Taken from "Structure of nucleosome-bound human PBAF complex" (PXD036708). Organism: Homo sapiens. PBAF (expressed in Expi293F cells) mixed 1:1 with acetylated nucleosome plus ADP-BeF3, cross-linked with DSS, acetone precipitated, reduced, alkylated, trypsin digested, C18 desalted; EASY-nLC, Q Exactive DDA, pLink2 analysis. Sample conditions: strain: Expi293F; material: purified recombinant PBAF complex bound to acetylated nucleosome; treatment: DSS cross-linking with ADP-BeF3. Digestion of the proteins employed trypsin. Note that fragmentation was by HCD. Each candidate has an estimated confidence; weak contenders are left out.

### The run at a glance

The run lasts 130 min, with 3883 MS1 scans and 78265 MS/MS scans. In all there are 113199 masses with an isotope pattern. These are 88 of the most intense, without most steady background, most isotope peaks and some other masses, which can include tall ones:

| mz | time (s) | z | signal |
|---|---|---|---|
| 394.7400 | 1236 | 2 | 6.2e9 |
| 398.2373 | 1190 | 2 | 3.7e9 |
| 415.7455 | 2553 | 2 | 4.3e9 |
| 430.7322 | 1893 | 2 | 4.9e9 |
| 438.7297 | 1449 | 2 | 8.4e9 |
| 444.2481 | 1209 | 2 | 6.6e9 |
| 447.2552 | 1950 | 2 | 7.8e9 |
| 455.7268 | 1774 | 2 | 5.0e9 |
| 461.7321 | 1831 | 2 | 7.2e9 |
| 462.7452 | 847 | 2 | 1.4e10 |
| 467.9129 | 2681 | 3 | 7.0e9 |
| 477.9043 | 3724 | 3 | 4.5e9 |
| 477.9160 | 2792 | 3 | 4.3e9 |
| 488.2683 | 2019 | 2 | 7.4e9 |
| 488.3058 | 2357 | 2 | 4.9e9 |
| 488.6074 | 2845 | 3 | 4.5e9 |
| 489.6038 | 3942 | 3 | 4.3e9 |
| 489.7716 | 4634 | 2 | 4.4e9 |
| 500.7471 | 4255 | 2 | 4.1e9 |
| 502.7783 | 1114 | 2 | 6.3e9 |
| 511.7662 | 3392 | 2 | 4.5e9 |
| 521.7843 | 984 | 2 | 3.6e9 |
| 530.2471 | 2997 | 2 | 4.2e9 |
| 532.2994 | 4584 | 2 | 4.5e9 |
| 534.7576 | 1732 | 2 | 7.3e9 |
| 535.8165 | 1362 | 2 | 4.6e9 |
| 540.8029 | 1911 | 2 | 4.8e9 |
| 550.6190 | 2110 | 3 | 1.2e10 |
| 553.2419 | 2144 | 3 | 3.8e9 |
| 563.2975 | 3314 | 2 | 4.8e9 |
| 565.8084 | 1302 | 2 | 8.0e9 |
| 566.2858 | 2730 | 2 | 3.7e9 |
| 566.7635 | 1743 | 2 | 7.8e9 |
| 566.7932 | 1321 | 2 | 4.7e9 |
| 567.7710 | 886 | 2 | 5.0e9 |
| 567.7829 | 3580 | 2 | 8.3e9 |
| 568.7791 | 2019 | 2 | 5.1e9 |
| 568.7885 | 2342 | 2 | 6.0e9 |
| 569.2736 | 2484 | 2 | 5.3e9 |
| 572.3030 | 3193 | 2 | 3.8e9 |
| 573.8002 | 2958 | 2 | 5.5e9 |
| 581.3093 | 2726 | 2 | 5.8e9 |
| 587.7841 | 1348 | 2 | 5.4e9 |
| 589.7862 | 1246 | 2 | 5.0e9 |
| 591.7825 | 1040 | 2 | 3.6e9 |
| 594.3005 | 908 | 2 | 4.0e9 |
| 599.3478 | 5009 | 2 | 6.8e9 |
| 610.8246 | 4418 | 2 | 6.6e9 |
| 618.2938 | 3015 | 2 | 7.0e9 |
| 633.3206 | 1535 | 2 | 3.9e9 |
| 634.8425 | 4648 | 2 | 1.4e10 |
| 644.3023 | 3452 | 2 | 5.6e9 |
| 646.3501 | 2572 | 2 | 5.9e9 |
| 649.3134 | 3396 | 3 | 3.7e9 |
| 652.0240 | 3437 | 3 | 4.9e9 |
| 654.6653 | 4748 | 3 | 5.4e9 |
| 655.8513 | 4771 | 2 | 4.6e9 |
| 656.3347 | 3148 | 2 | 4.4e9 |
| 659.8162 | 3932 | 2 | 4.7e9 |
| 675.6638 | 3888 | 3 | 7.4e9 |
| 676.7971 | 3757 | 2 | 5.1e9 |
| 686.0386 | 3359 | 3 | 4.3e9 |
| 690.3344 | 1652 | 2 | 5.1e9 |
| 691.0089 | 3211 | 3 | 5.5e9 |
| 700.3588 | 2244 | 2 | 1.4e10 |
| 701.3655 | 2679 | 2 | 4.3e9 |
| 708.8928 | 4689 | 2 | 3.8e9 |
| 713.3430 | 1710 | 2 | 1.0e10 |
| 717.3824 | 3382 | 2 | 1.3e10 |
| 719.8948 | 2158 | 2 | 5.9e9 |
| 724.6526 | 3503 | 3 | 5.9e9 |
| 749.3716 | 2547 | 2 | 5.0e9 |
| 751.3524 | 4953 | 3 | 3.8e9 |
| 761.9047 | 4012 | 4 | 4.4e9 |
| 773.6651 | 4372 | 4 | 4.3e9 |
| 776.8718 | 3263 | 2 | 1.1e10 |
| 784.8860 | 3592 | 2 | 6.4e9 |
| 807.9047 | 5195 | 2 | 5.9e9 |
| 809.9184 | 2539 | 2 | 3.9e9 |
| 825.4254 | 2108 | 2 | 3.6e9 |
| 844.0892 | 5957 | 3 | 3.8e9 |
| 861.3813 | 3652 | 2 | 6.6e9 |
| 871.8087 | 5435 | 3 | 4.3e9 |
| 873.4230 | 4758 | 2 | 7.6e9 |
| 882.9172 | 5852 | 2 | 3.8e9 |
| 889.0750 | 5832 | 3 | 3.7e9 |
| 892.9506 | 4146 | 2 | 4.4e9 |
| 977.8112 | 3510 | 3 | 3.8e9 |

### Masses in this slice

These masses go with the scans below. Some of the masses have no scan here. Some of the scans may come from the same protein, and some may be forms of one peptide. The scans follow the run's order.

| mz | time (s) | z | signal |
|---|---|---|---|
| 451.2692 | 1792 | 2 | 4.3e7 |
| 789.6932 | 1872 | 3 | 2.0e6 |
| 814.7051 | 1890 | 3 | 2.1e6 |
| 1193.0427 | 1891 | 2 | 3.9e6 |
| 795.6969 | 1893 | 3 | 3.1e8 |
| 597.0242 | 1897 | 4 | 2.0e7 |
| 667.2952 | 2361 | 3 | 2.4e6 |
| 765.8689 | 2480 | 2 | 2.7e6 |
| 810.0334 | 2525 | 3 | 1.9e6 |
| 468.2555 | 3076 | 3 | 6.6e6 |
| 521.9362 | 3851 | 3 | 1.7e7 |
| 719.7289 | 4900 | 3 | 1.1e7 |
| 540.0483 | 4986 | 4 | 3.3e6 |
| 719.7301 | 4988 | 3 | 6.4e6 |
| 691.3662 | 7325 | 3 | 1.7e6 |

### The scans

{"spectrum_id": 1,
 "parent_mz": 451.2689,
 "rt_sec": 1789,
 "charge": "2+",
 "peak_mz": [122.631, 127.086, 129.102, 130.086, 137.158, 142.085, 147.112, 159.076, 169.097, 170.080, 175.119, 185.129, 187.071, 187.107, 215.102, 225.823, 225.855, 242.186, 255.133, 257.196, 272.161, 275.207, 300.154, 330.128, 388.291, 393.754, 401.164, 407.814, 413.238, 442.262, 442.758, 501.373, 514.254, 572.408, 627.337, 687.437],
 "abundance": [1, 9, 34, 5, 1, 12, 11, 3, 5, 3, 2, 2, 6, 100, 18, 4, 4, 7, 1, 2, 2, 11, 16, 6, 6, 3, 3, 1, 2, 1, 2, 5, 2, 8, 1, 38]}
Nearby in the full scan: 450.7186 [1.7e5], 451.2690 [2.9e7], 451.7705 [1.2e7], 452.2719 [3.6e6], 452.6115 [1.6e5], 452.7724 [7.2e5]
Identified fragments:
y(1)-H2O	129.102
y(1)-NH3	130.086
y(1)	147.112
internal-DA-CO	159.076
internal-AL	185.129
internal-DA	187.071
a(2)	187.107
b(2)	215.102
internal-LK	242.186
y(2)-H2O	257.196
y(2)	275.207
internal-DAL	300.154
b(3)	330.128
y(3)	388.291
y(7) 2+	393.754
b(4)	401.164
internal-DALL	413.238
prec-H2O 2+	442.262
prec-NH3 2+	442.758
y(4)	501.373
b(5)	514.254
y(5)	572.408
b(6)	627.337
y(6)	687.437
Plausible peptides:
#1 DVDALLKK - very high
From: Transcriptional adapter 3 (TADA3, O75528)

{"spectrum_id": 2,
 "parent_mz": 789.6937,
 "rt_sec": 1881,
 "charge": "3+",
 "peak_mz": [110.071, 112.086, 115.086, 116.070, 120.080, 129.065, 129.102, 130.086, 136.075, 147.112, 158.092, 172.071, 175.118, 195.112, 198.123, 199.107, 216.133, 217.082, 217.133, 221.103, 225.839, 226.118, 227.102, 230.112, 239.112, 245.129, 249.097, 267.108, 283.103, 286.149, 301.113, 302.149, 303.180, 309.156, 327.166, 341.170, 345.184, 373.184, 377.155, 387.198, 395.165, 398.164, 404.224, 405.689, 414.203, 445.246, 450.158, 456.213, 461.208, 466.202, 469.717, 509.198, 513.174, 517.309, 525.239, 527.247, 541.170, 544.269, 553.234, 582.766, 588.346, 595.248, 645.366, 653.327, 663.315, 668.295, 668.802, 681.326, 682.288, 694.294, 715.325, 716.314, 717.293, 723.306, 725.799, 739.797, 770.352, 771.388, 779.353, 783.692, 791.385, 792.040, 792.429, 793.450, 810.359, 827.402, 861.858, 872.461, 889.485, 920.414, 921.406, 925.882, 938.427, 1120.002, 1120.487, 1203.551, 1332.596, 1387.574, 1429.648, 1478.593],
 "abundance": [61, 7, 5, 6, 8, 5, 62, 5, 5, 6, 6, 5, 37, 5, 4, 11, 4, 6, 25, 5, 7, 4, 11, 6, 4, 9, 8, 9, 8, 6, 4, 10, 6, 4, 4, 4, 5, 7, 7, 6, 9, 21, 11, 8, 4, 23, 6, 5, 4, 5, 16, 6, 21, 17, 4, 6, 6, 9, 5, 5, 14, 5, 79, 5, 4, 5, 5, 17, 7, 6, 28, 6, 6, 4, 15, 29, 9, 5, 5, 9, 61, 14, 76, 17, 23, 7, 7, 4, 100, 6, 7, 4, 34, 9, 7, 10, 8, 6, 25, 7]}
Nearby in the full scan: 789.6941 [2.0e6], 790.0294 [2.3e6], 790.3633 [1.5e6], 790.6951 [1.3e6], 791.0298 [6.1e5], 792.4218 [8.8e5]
Identified fragments:
immonium H	110.071
immonium R-NH3	112.086
immonium F	120.080
internal-GA	129.065
y(1)-NH3	158.092
y(1)	175.118
b(2)-H2O	198.123
b(2)-NH3	199.107
b(2)	216.133
internal-SE	217.082
internal-PF-CO	217.133
internal-QP	226.118
internal-PE	227.102
internal-TQ	230.112
internal-HE-CO	239.112
internal-PF	245.129
internal-HE-H2O	249.097
internal-HE	267.108
y(2)-NH3	286.149
internal-PFG	302.149
y(2)	303.180
b(3)-H2O	327.166
b(6) 2+	341.170
internal-PFGA	373.184
internal-QHE-H2O	377.155
y(3)-NH3	387.198
internal-QHE	395.165
y(3)	404.224
b(7) 2+	405.689
y(8) 2+	445.246
b(8)-NH3 2+	461.208
internal-EAQH	466.202
b(8) 2+	469.717
y(4)	517.309
b(5)-NH3	527.247
internal-PED[Dehydrated]GC[Carbamidomethyl]	541.170
b(5)	544.269
b(10) 2+	582.766
y(5)	588.346
y(6)	645.366
b(6)-H2O	663.315
b(6)	681.326
y(13) 2+	715.325
b(13) 2+	739.797
y(14)-H2O 2+	770.352
y(14) 2+	779.353
prec-H2O 3+	783.692
y(7)	792.429
b(7)	810.359
b(15) 2+	861.858
y(8)-NH3	872.461
y(8)	889.485
b(8)-H2O	920.414
b(8)-NH3	921.406
b(17) 2+	925.882
b(8)	938.427
y(20) 2+	1120.002
y(11)	1203.551
y(12)	1332.596
y(13)	1429.648
b(13)	1478.593
Plausible peptides:
#1 KSEAQHEQPED[Dehydrated]GC[Carbamidomethyl]PFGALTQR - high
From: Transcriptional adapter 3 (TADA3, O75528)

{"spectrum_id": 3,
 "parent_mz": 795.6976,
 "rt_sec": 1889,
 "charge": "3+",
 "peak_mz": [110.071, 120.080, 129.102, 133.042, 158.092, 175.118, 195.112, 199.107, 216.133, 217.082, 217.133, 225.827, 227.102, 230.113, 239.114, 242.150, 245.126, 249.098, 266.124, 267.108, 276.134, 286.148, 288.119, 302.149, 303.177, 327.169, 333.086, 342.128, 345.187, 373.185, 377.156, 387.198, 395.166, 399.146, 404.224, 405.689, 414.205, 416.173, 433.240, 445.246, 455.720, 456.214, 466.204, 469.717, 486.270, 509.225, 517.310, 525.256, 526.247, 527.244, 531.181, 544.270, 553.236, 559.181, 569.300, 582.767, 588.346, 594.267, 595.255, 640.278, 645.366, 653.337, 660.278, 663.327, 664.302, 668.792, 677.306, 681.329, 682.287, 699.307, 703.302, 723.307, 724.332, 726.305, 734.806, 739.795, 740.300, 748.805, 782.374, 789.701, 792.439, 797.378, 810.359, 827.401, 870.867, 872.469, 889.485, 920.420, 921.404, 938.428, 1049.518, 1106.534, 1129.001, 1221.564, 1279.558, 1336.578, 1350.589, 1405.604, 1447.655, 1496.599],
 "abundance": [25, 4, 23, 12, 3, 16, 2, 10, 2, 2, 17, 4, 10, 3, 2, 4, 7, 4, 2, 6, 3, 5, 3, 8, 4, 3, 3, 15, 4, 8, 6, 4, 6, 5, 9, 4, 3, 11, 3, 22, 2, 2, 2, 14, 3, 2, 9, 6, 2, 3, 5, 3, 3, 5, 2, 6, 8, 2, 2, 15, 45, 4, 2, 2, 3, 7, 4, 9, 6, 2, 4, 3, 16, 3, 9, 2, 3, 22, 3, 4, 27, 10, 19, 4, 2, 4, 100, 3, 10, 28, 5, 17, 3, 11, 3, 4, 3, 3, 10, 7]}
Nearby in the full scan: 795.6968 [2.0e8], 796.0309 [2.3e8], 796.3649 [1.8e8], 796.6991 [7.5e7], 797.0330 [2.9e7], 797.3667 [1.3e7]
Against scan 2, this peptide measures about 18.01 Da heavier. Recurring here: scan 2's y(2), y(3), y(4), y(5), y(6), y(7), y(8) and y(8) 2+. Shifted by that mass, divided by the ion's charge: that scan's b(13) to 1496.599, b(13) 2+ to 748.805, b(15) 2+ to 870.867, y(11) to 1221.564, y(12) to 1350.589.
Identified fragments:
immonium H	110.071
immonium F	120.080
immonium C(cam)	133.042
y(1)-NH3	158.092
y(1)	175.118
b(2)-NH3	199.107
b(2)	216.133
internal-SE	217.082
internal-PF-CO	217.133
internal-PE	227.102
internal-TQ	230.113
internal-HE-CO	239.114
internal-GAL	242.150
internal-PF	245.126
internal-HE-H2O	249.098
internal-QH	266.124
internal-HE	267.108
internal-FGA	276.134
y(2)-NH3	286.148
internal-SEA	288.119
internal-PFG	302.149
y(2)	303.177
b(3)-H2O	327.169
internal-DGC[Carbamidomethyl]	333.086
internal-PED	342.128
internal-PFGA	373.185
internal-QHE-H2O	377.156
y(3)-NH3	387.198
internal-QHE	395.166
y(3)	404.224
b(7) 2+	405.689
internal-SEAQ	416.173
y(8) 2+	445.246
internal-EAQH	466.204
b(8) 2+	469.717
internal-PFGAL	486.270
y(4)	517.310
y(9) 2+	525.256
b(5)-NH3	527.244
b(5)	544.270
internal-PEDGC[Carbamidomethyl]	559.181
b(10) 2+	582.767
y(5)	588.346
b(11) 2+	640.278
y(6)	645.366
a(6)	653.337
b(12)-NH3 2+	660.278
b(6)-H2O	663.327
b(6)-NH3	664.302
b(12) 2+	668.792
b(6)	681.329
y(13) 2+	724.332
b(13)-H2O 2+	739.795
b(13)-NH3 2+	740.300
b(13) 2+	748.805
prec-H2O 3+	789.701
y(7)	792.439
b(15) 2+	870.867
y(8)-NH3	872.469
y(8)	889.485
b(8)-H2O	920.420
y(16) 2+	921.404
b(8)	938.428
y(9)	1049.518
y(10)	1106.534
y(20) 2+	1129.001
y(11)	1221.564
b(11)	1279.558
b(12)	1336.578
y(12)	1350.589
y(13)	1447.655
b(13)	1496.599
Plausible peptides:
#1 KSEAQHEQPEDGC[Carbamidomethyl]PFGALTQR - very high
From: Transcriptional adapter 3 (TADA3, O75528)

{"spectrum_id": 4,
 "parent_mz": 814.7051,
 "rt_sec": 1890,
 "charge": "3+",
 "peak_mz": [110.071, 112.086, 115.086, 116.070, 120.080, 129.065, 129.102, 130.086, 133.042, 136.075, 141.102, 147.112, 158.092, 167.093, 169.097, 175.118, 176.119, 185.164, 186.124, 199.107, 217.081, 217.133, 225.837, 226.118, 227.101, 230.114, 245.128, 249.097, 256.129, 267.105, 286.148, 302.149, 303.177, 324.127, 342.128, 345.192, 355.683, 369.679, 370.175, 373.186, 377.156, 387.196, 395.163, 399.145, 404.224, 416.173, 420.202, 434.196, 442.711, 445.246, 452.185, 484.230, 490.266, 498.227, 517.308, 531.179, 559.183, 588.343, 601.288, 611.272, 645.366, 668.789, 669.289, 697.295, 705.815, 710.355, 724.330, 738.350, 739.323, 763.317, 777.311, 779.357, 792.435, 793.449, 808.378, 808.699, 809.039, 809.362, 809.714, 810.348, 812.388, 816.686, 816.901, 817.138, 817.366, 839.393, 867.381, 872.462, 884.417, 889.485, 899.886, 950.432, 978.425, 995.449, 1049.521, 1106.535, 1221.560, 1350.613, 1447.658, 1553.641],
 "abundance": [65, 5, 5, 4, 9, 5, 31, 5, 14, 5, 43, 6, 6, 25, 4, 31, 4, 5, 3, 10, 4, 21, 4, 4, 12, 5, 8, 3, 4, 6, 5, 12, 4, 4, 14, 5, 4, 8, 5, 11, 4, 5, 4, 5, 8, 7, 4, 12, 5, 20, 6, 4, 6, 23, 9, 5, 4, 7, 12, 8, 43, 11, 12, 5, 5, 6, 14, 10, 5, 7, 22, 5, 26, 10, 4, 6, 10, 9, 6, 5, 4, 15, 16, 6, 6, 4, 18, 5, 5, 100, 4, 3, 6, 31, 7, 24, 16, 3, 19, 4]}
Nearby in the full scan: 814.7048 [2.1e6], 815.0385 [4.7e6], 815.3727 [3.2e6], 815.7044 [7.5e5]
Compared with scan 3, this peptide measures about 57.02 Da heavier. Recurring here: scan 3's y(7), y(8), y(8) 2+, y(9), y(10), y(12), y(13) and y(13) 2+. Shifted by that mass, divided by the ion's charge: scan 3's b(5) to 601.288, b(6) to 738.350, b(7) 2+ to 434.196, b(8) to 995.449, b(8) 2+ to 498.227.
Identified fragments:
immonium H	110.071
immonium R-NH3	112.086
immonium F	120.080
internal-GA	129.065
immonium C(cam)	133.042
y(1)-NH3	158.092
y(1)	175.118
y(1) M+1	176.119
b(1)	186.124
internal-PE-CO	199.107
internal-SE	217.081
internal-PF-CO	217.133
internal-QP	226.118
internal-PE	227.101
internal-TQ	230.114
internal-PF	245.128
internal-HE-H2O	249.097
b(2)-NH3	256.129
internal-HE	267.105
y(2)-NH3	286.148
internal-PFG	302.149
y(2)	303.177
internal-PED	342.128
b(6) 2+	369.679
internal-PFGA	373.186
internal-QHE-H2O	377.156
y(3)-NH3	387.196
internal-QHE	395.163
y(3)	404.224
internal-SEAQ	416.173
b(7) 2+	434.196
y(8) 2+	445.246
b(8) 2+	498.227
y(4)	517.308
internal-PEDGC[Carbamidomethyl]	559.183
y(5)	588.343
b(5)	601.288
b(10) 2+	611.272
y(6)	645.366
b(11) 2+	668.789
b(11) 2+ M+1	669.289
b(12) 2+	697.295
a(6)	710.355
y(13) 2+	724.330
b(6)	738.350
b(13) 2+	777.311
y(14)-H2O 2+	779.357
y(7)	792.435
prec-H2O 3+	808.699
prec-NH3 3+	809.039
a(7)	839.393
b(7)	867.381
y(8)-NH3	872.462
y(8)	889.485
b(8)-NH3	978.425
b(8)	995.449
y(9)	1049.521
y(10)	1106.535
b(10)	1221.560
y(12)	1350.613
y(13)	1447.658
b(13)	1553.641
Plausible peptides:
#1 [Carbamidomethyl]-KSEAQHEQPEDGC[Carbamidomethyl]PFGALTQR - moderate
#2 K[Carbamidomethyl]SEAQHEQPEDGC[Carbamidomethyl]PFGALTQR - very low
The fragments leave the site open.
From: Transcriptional adapter 3 (TADA3, O75528), if the peptide is right

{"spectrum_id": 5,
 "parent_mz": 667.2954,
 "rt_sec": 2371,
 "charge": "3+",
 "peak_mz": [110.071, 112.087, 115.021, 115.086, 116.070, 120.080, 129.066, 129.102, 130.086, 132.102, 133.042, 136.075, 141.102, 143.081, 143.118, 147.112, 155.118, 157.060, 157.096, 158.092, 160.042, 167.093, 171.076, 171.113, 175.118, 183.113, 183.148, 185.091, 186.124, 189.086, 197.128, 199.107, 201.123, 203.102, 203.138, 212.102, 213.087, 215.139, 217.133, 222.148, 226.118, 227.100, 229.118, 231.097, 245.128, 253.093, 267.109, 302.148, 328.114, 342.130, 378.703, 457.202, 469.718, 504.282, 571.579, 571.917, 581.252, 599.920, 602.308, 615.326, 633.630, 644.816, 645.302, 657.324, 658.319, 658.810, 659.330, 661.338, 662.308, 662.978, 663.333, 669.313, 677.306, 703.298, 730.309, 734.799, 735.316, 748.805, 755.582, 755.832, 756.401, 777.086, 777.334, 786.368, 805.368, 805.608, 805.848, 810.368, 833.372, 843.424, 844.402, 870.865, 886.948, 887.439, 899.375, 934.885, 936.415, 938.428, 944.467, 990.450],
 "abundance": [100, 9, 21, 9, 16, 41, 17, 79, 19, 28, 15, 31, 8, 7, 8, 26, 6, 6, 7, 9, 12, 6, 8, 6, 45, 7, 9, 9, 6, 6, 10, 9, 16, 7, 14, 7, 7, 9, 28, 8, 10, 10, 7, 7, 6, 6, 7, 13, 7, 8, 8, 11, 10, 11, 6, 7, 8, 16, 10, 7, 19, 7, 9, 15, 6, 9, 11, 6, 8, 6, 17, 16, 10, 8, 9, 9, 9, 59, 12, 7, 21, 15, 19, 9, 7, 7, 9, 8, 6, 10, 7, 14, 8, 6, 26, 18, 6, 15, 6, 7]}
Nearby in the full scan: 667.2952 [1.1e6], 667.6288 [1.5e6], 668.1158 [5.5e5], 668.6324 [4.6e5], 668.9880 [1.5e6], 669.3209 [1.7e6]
Relative to scan 3, this peptide measures about 385.21 Da lighter. Shared peaks include scan 3's b(8), b(8) 2+, b(13) 2+ and b(15) 2+. Shifted by that mass: scan 3's y(4) to 132.102 (y(1) here), y(5) to 203.138 (y(2) here), y(8) to 504.282 (y(5) here).
Identified fragments:
immonium H	110.071
immonium F	120.080
y(1)	132.102
immonium C(cam)	133.042
b(2)-NH3	199.107
y(2)	203.138
internal-PFG	302.148
internal-PED	342.130
b(8) 2+	469.718
y(5)	504.282
b(13) 2+	748.805
b(7)	810.368
b(15) 2+	870.865
b(16) 2+	899.375
b(17) 2+	934.885
b(8)	938.428
Plausible peptides:
#1 KSEAQHEQPEDGC[Carbamidomethyl]PFGAL - high
From: Transcriptional adapter 3 (TADA3, O75528)

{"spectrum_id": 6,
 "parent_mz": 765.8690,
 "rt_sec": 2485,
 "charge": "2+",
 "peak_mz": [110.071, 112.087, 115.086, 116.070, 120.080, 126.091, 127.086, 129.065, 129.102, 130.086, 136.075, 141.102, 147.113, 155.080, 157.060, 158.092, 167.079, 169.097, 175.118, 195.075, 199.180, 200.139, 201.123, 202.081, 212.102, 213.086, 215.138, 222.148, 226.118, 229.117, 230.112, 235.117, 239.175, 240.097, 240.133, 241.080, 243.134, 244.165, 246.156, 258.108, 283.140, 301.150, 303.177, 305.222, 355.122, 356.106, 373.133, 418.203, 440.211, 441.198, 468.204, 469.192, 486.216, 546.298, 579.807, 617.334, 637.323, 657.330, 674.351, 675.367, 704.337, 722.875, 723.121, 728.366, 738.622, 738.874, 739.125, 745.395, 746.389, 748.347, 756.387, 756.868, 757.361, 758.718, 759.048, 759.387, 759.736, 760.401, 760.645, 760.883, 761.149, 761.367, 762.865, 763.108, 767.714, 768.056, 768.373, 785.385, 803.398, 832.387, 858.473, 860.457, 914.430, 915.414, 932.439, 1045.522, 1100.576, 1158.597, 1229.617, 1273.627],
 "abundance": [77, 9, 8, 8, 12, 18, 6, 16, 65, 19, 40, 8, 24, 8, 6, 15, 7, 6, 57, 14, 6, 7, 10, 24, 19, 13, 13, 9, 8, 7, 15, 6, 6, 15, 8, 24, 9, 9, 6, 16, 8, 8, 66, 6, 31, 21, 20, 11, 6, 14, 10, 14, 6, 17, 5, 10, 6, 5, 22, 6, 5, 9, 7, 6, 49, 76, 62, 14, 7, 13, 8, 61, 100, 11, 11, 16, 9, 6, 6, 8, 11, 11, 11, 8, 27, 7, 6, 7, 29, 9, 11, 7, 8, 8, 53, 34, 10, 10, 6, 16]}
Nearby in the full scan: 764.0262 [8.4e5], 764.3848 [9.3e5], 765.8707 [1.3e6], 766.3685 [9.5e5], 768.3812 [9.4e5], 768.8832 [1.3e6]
Identified fragments:
immonium R-NH3	112.087
internal-GA	129.065
y(1)-NH3	158.092
y(1)	175.118
internal-DL-CO	201.123
internal-LE-CO	215.138
internal-DL	229.117
a(2)	230.112
b(2)-H2O	240.097
b(2)-NH3	241.080
internal-LE	243.134
y(2)	246.156
b(2)	258.108
internal-KDG	301.150
y(3)	303.177
b(3)-H2O	355.122
b(3)-NH3	356.106
b(3)	373.133
y(4)	418.203
b(4)-H2O	468.204
b(4)-NH3	469.192
b(4)	486.216
y(5)	546.298
y(10) 2+	579.807
y(11) 2+	637.323
y(6)-NH3	657.330
y(6)	674.351
prec-H2O 2+	756.868
prec-NH3 2+	757.361
y(7)-H2O	785.385
y(7)	803.398
y(8)-H2O	914.430
y(8)-NH3	915.414
y(8)	932.439
y(9)	1045.522
y(10)	1158.597
y(11)	1273.627
Plausible peptides:
#1 QEDLLEEQKDGAR - very high
From: Transcriptional adapter 3 (TADA3, O75528)

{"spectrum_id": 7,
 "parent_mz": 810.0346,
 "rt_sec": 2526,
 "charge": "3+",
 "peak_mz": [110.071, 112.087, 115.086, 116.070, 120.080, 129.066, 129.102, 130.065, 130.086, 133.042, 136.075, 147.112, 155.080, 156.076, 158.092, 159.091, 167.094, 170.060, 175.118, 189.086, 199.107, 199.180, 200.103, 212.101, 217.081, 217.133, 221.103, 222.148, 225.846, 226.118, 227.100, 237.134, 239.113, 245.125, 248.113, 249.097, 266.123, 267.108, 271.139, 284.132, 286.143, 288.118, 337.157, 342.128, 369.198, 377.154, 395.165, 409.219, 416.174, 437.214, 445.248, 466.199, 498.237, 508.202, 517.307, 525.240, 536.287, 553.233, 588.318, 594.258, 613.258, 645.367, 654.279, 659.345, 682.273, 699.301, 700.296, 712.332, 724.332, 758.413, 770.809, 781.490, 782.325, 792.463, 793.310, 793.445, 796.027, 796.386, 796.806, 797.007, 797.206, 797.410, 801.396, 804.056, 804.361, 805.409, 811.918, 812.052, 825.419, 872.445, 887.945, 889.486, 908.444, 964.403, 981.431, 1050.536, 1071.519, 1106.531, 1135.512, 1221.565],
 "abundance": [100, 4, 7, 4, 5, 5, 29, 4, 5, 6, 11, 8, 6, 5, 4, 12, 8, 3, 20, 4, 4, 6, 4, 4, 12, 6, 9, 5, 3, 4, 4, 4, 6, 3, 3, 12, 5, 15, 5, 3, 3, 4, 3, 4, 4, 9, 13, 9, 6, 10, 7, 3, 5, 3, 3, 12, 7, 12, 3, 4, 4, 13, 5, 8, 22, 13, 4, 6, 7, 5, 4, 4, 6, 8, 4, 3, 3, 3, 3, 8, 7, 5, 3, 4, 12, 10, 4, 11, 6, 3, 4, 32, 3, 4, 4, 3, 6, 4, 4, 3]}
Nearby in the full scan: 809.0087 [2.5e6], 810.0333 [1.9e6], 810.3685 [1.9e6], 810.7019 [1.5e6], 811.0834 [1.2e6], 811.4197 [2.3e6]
Identified fragments: no ion series assigned
Plausible peptides: unknown

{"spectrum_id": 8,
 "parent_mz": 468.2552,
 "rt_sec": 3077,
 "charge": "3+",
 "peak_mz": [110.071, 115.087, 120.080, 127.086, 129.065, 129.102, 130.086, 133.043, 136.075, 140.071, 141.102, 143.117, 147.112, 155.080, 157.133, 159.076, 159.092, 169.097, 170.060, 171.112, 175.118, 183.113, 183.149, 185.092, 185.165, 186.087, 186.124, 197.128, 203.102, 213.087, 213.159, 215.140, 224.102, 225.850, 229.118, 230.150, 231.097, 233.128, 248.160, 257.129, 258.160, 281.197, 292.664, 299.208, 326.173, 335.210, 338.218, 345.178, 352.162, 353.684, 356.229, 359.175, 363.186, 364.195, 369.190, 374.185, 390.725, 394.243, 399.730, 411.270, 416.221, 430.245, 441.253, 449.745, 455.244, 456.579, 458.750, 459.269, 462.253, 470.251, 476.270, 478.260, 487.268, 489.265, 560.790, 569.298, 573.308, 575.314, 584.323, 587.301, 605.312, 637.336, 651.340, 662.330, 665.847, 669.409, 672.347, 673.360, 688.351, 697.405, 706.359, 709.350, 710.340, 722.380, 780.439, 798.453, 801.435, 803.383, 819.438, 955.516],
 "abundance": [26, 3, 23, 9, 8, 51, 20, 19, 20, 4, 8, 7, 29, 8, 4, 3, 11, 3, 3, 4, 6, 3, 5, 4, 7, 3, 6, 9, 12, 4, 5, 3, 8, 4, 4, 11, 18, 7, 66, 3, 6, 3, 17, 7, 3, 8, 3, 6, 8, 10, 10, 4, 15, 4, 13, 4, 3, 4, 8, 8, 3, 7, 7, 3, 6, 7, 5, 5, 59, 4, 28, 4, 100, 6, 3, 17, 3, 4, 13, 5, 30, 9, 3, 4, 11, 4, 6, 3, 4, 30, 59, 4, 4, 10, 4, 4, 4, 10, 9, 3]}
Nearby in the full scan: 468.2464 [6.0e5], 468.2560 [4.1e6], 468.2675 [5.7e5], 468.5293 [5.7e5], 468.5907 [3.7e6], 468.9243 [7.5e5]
Identified fragments:
internal-GP-CO	127.086
y(1)-H2O	129.102
y(1)-NH3	130.086
b(3)-H2O 2+	141.102
internal-GL-CO	143.117
y(1)	147.112
internal-GP	155.080
b(2)-NH3	169.097
internal-GL	171.112
b(2)	186.124
internal-LT-H2O	197.128
internal-TE-CO	203.102
internal-TE-H2O	213.087
internal-LT	215.140
internal-LD	229.118
y(2)-H2O	230.150
internal-TE	231.097
y(2)	248.160
b(3)-H2O	281.197
b(6) 2+	292.664
b(3)	299.208
y(3)-H2O	345.178
y(6) 2+	353.684
internal-GLMG	359.175
y(3)	363.186
b(8)-H2O 2+	390.725
b(8) 2+	399.730
b(4)	430.245
y(8)-H2O 2+	449.745
b(9)-H2O 2+	455.244
y(8) 2+	458.750
prec-H2O 3+	462.253
y(4)	476.270
y(9)-H2O 2+	478.260
b(5)	487.268
b(11)-H2O 2+	569.298
b(6)	584.323
y(5)-H2O	587.301
y(5)	605.312
a(7)	669.409
y(6)-H2O	688.351
b(7)	697.405
y(6)	706.359
b(8)-H2O	780.439
b(8)	798.453
y(7)-H2O	801.435
y(7)	819.438
Plausible peptides:
#1 KGLMGPLTELDTK - very high
From: Transcriptional adapter 3 (TADA3, O75528)

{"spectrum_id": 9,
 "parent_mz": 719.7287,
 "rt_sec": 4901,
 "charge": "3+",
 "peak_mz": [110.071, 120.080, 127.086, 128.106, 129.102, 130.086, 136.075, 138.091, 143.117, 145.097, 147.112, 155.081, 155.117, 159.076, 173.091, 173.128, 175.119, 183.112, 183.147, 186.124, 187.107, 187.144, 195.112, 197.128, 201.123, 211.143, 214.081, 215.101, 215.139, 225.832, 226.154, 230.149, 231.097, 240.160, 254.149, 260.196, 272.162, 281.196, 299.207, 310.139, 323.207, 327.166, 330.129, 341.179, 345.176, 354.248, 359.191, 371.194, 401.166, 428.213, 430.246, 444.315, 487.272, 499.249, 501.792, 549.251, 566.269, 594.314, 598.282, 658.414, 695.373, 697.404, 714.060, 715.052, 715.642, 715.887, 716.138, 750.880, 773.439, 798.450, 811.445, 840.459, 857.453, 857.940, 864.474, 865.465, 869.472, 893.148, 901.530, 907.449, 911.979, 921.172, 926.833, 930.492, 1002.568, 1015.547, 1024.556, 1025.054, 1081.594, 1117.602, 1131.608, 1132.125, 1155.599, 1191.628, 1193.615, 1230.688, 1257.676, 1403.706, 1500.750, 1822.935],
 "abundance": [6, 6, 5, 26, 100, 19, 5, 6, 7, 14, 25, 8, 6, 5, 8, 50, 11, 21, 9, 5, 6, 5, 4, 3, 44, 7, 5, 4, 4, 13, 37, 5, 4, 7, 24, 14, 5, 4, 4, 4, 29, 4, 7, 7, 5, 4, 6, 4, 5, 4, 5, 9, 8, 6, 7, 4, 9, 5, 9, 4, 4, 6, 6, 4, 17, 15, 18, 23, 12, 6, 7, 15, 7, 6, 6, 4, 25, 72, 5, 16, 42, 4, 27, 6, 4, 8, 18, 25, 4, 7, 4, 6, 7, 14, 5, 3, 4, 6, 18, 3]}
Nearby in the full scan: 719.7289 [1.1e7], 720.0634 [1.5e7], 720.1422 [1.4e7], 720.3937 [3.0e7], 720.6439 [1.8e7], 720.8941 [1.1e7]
Relative to scan 8, this peptide measures about 754.42 Da heavier. The peaks in common include that scan's b(2), b(3), b(4), b(5), b(7), b(8) and y(1). Moved by the same mass: scan 8's y(2) to 1002.568 (y(9) here), y(3) to 1117.602 (y(10) here), y(4) to 1230.688 (y(11) here).
Identified fragments:
y(1)-H2O	129.102
y(1)-NH3	130.086
y(1)	147.112
b(2)	186.124
y(3) 2+	187.144
y(2)	260.196
b(3)-H2O	281.196
b(3)	299.207
b(4)	430.246
y(4)	444.315
b(5)	487.272
y(9) 2+	501.792
y(6)	658.414
b(7)	697.404
prec-NH3 3+	714.060
y(7)	773.439
b(8)	798.450
y(16) 2+	864.474
y(8)	901.530
y(9)	1002.568
y(10)	1117.602
b(11)	1155.599
y(11)	1230.688
Plausible peptides:
#1 KGLMGPLTELDTKDVDALLK - very high
From: Transcriptional adapter 3 (TADA3, O75528)

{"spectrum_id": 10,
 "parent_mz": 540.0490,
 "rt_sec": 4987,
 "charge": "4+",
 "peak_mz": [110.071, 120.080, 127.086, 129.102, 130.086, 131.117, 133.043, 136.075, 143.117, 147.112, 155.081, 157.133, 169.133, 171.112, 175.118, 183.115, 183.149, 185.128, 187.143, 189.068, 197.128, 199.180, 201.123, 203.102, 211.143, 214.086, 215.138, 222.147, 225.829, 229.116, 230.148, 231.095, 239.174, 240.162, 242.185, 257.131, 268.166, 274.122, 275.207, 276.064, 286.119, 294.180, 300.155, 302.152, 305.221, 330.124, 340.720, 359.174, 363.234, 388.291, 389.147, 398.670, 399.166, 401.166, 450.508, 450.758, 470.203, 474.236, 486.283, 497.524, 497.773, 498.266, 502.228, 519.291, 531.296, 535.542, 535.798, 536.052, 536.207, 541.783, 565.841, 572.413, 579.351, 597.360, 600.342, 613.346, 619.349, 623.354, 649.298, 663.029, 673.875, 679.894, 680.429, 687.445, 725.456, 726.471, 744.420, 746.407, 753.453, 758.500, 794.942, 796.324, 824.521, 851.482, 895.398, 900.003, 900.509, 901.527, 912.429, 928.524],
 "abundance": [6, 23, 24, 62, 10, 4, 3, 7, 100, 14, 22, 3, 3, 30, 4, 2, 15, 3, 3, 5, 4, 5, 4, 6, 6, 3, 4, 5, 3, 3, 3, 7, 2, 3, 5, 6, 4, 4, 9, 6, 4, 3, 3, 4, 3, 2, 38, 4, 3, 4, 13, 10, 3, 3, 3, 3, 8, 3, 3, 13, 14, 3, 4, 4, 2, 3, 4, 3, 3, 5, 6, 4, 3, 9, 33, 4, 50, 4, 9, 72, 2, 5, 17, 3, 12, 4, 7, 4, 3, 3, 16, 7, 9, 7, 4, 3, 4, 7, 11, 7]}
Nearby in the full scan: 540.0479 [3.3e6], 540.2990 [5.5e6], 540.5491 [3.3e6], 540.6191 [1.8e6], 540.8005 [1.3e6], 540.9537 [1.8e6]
Relative to scan 1, the neutral mass is about 1255.64 Da heavier. Recurring here: that scan's y(1), y(2), y(3) and y(5).
Identified fragments:
internal-GP-CO	127.086
y(1)-H2O	129.102
y(1)-NH3	130.086
a(2)	143.117
y(1)	147.112
internal-GP	155.081
internal-AL-CO	157.133
b(2)	171.112
internal-PL-CO	183.149
internal-AL	185.128
internal-LT-CO	187.143
internal-MG	189.068
internal-LT-H2O	197.128
internal-LD-CO	201.123
internal-TE-CO	203.102
internal-PL	211.143
internal-LT	215.138
internal-LD	229.116
internal-TK	230.148
internal-TE	231.095
internal-LK	242.185
internal-GPL	268.166
y(2)	275.207
internal-MGP	286.119
internal-DAL	300.155
b(3)	302.152
b(4)	359.174
y(3)	388.291
internal-DVDA	401.166
y(18) 4+	497.524
y(18) 4+ M+1	497.773
prec-H2O 4+	535.542
prec-NH3 4+	535.798
prec-NH3 4+ M+1	536.052
y(10) 2+	565.841
y(5)	572.413
y(16) 3+	600.342
y(17) 3+	619.349
y(11) 2+	623.354
y(18) 3+	663.029
y(12) 2+	679.894
y(13) 2+	744.420
y(14) 2+	794.942
y(15) 2+	851.482
y(16) 2+	900.003
y(16) 2+ M+1	900.509
y(8)	901.527
y(17) 2+	928.524
Plausible peptides:
#1 GLMGPLTELDTKDVDALLKK - very high
From: Transcriptional adapter 3 (TADA3, O75528)

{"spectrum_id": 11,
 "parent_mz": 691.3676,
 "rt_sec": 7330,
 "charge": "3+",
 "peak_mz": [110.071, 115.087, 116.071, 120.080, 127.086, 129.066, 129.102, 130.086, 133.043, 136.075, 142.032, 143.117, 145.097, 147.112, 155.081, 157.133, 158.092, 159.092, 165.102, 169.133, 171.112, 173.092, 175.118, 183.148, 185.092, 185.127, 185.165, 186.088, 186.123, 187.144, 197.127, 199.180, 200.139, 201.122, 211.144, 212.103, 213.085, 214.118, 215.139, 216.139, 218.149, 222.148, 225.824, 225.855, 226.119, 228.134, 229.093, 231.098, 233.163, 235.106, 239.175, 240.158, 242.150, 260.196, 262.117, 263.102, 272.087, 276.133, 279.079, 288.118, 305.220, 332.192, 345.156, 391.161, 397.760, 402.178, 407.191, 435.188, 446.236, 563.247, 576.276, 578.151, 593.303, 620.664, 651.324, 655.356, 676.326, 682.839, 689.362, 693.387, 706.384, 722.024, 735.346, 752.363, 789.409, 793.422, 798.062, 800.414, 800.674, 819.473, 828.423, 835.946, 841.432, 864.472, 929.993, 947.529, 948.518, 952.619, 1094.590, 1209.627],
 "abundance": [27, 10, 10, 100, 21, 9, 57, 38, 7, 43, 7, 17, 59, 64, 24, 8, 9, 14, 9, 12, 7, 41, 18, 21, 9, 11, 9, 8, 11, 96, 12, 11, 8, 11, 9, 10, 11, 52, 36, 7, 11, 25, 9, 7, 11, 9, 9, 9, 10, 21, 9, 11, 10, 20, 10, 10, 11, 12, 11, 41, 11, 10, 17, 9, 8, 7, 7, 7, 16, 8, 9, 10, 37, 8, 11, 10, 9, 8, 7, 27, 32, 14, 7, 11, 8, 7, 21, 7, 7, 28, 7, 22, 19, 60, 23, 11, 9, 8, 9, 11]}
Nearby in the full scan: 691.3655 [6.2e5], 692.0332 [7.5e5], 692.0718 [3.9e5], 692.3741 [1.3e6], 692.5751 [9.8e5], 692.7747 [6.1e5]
Identified fragments:
y(1)-H2O	129.102
y(1)-NH3	130.086
y(1)	147.112
a(2)	186.123
y(3) 2+	187.144
b(2)	214.118
y(2)	260.196
b(3)	345.156
b(4)	402.178
y(16) 2+	864.472
y(17) 2+	929.993
Plausible peptides:
#1 [Carbamyl]-GLMGPLTELDTKDVDALLK - low
From: Transcriptional adapter 3 (TADA3, O75528), if the peptide is right

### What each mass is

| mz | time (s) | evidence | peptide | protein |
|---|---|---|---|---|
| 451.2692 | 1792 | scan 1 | DVDALLKK | TADA3 |
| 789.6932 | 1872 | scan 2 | KSEAQHEQPED[Dehydrated]GC[Carbamidomethyl]PFGALTQR | TADA3 |
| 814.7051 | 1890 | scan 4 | [Carbamidomethyl]-KSEAQHEQPEDGC[Carbamidomethyl]PFGALTQR (uncertain) | TADA3, if the peptide is right |
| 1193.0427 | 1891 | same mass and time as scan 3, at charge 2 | KSEAQHEQPEDGC[Carbamidomethyl]PFGALTQR | TADA3 |
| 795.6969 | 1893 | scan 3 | KSEAQHEQPEDGC[Carbamidomethyl]PFGALTQR | TADA3 |
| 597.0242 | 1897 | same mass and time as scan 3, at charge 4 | KSEAQHEQPEDGC[Carbamidomethyl]PFGALTQR | TADA3 |
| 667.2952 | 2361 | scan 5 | KSEAQHEQPEDGC[Carbamidomethyl]PFGAL | TADA3 |
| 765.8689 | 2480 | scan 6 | QEDLLEEQKDGAR | TADA3 |
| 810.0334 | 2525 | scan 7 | unknown | - |
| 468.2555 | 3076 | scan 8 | KGLMGPLTELDTK | TADA3 |
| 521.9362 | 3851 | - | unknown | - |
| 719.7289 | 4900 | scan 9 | KGLMGPLTELDTKDVDALLK | TADA3 |
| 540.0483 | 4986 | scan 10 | GLMGPLTELDTKDVDALLKK | TADA3 |
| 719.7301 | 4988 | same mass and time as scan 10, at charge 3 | GLMGPLTELDTKDVDALLKK | TADA3 |
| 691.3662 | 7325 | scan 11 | [Carbamyl]-GLMGPLTELDTKDVDALLK (only a guess) | TADA3, if the peptide is right |

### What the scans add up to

- Scans 1, 2, 3, 5, 6, 8, 9 and 10: 7 peptides of Transcriptional adapter 3 (TADA3, O75528). These scans cover residues 202-214 and 223-263 of its 432 residues. Scans 4 and 11 may belong here too.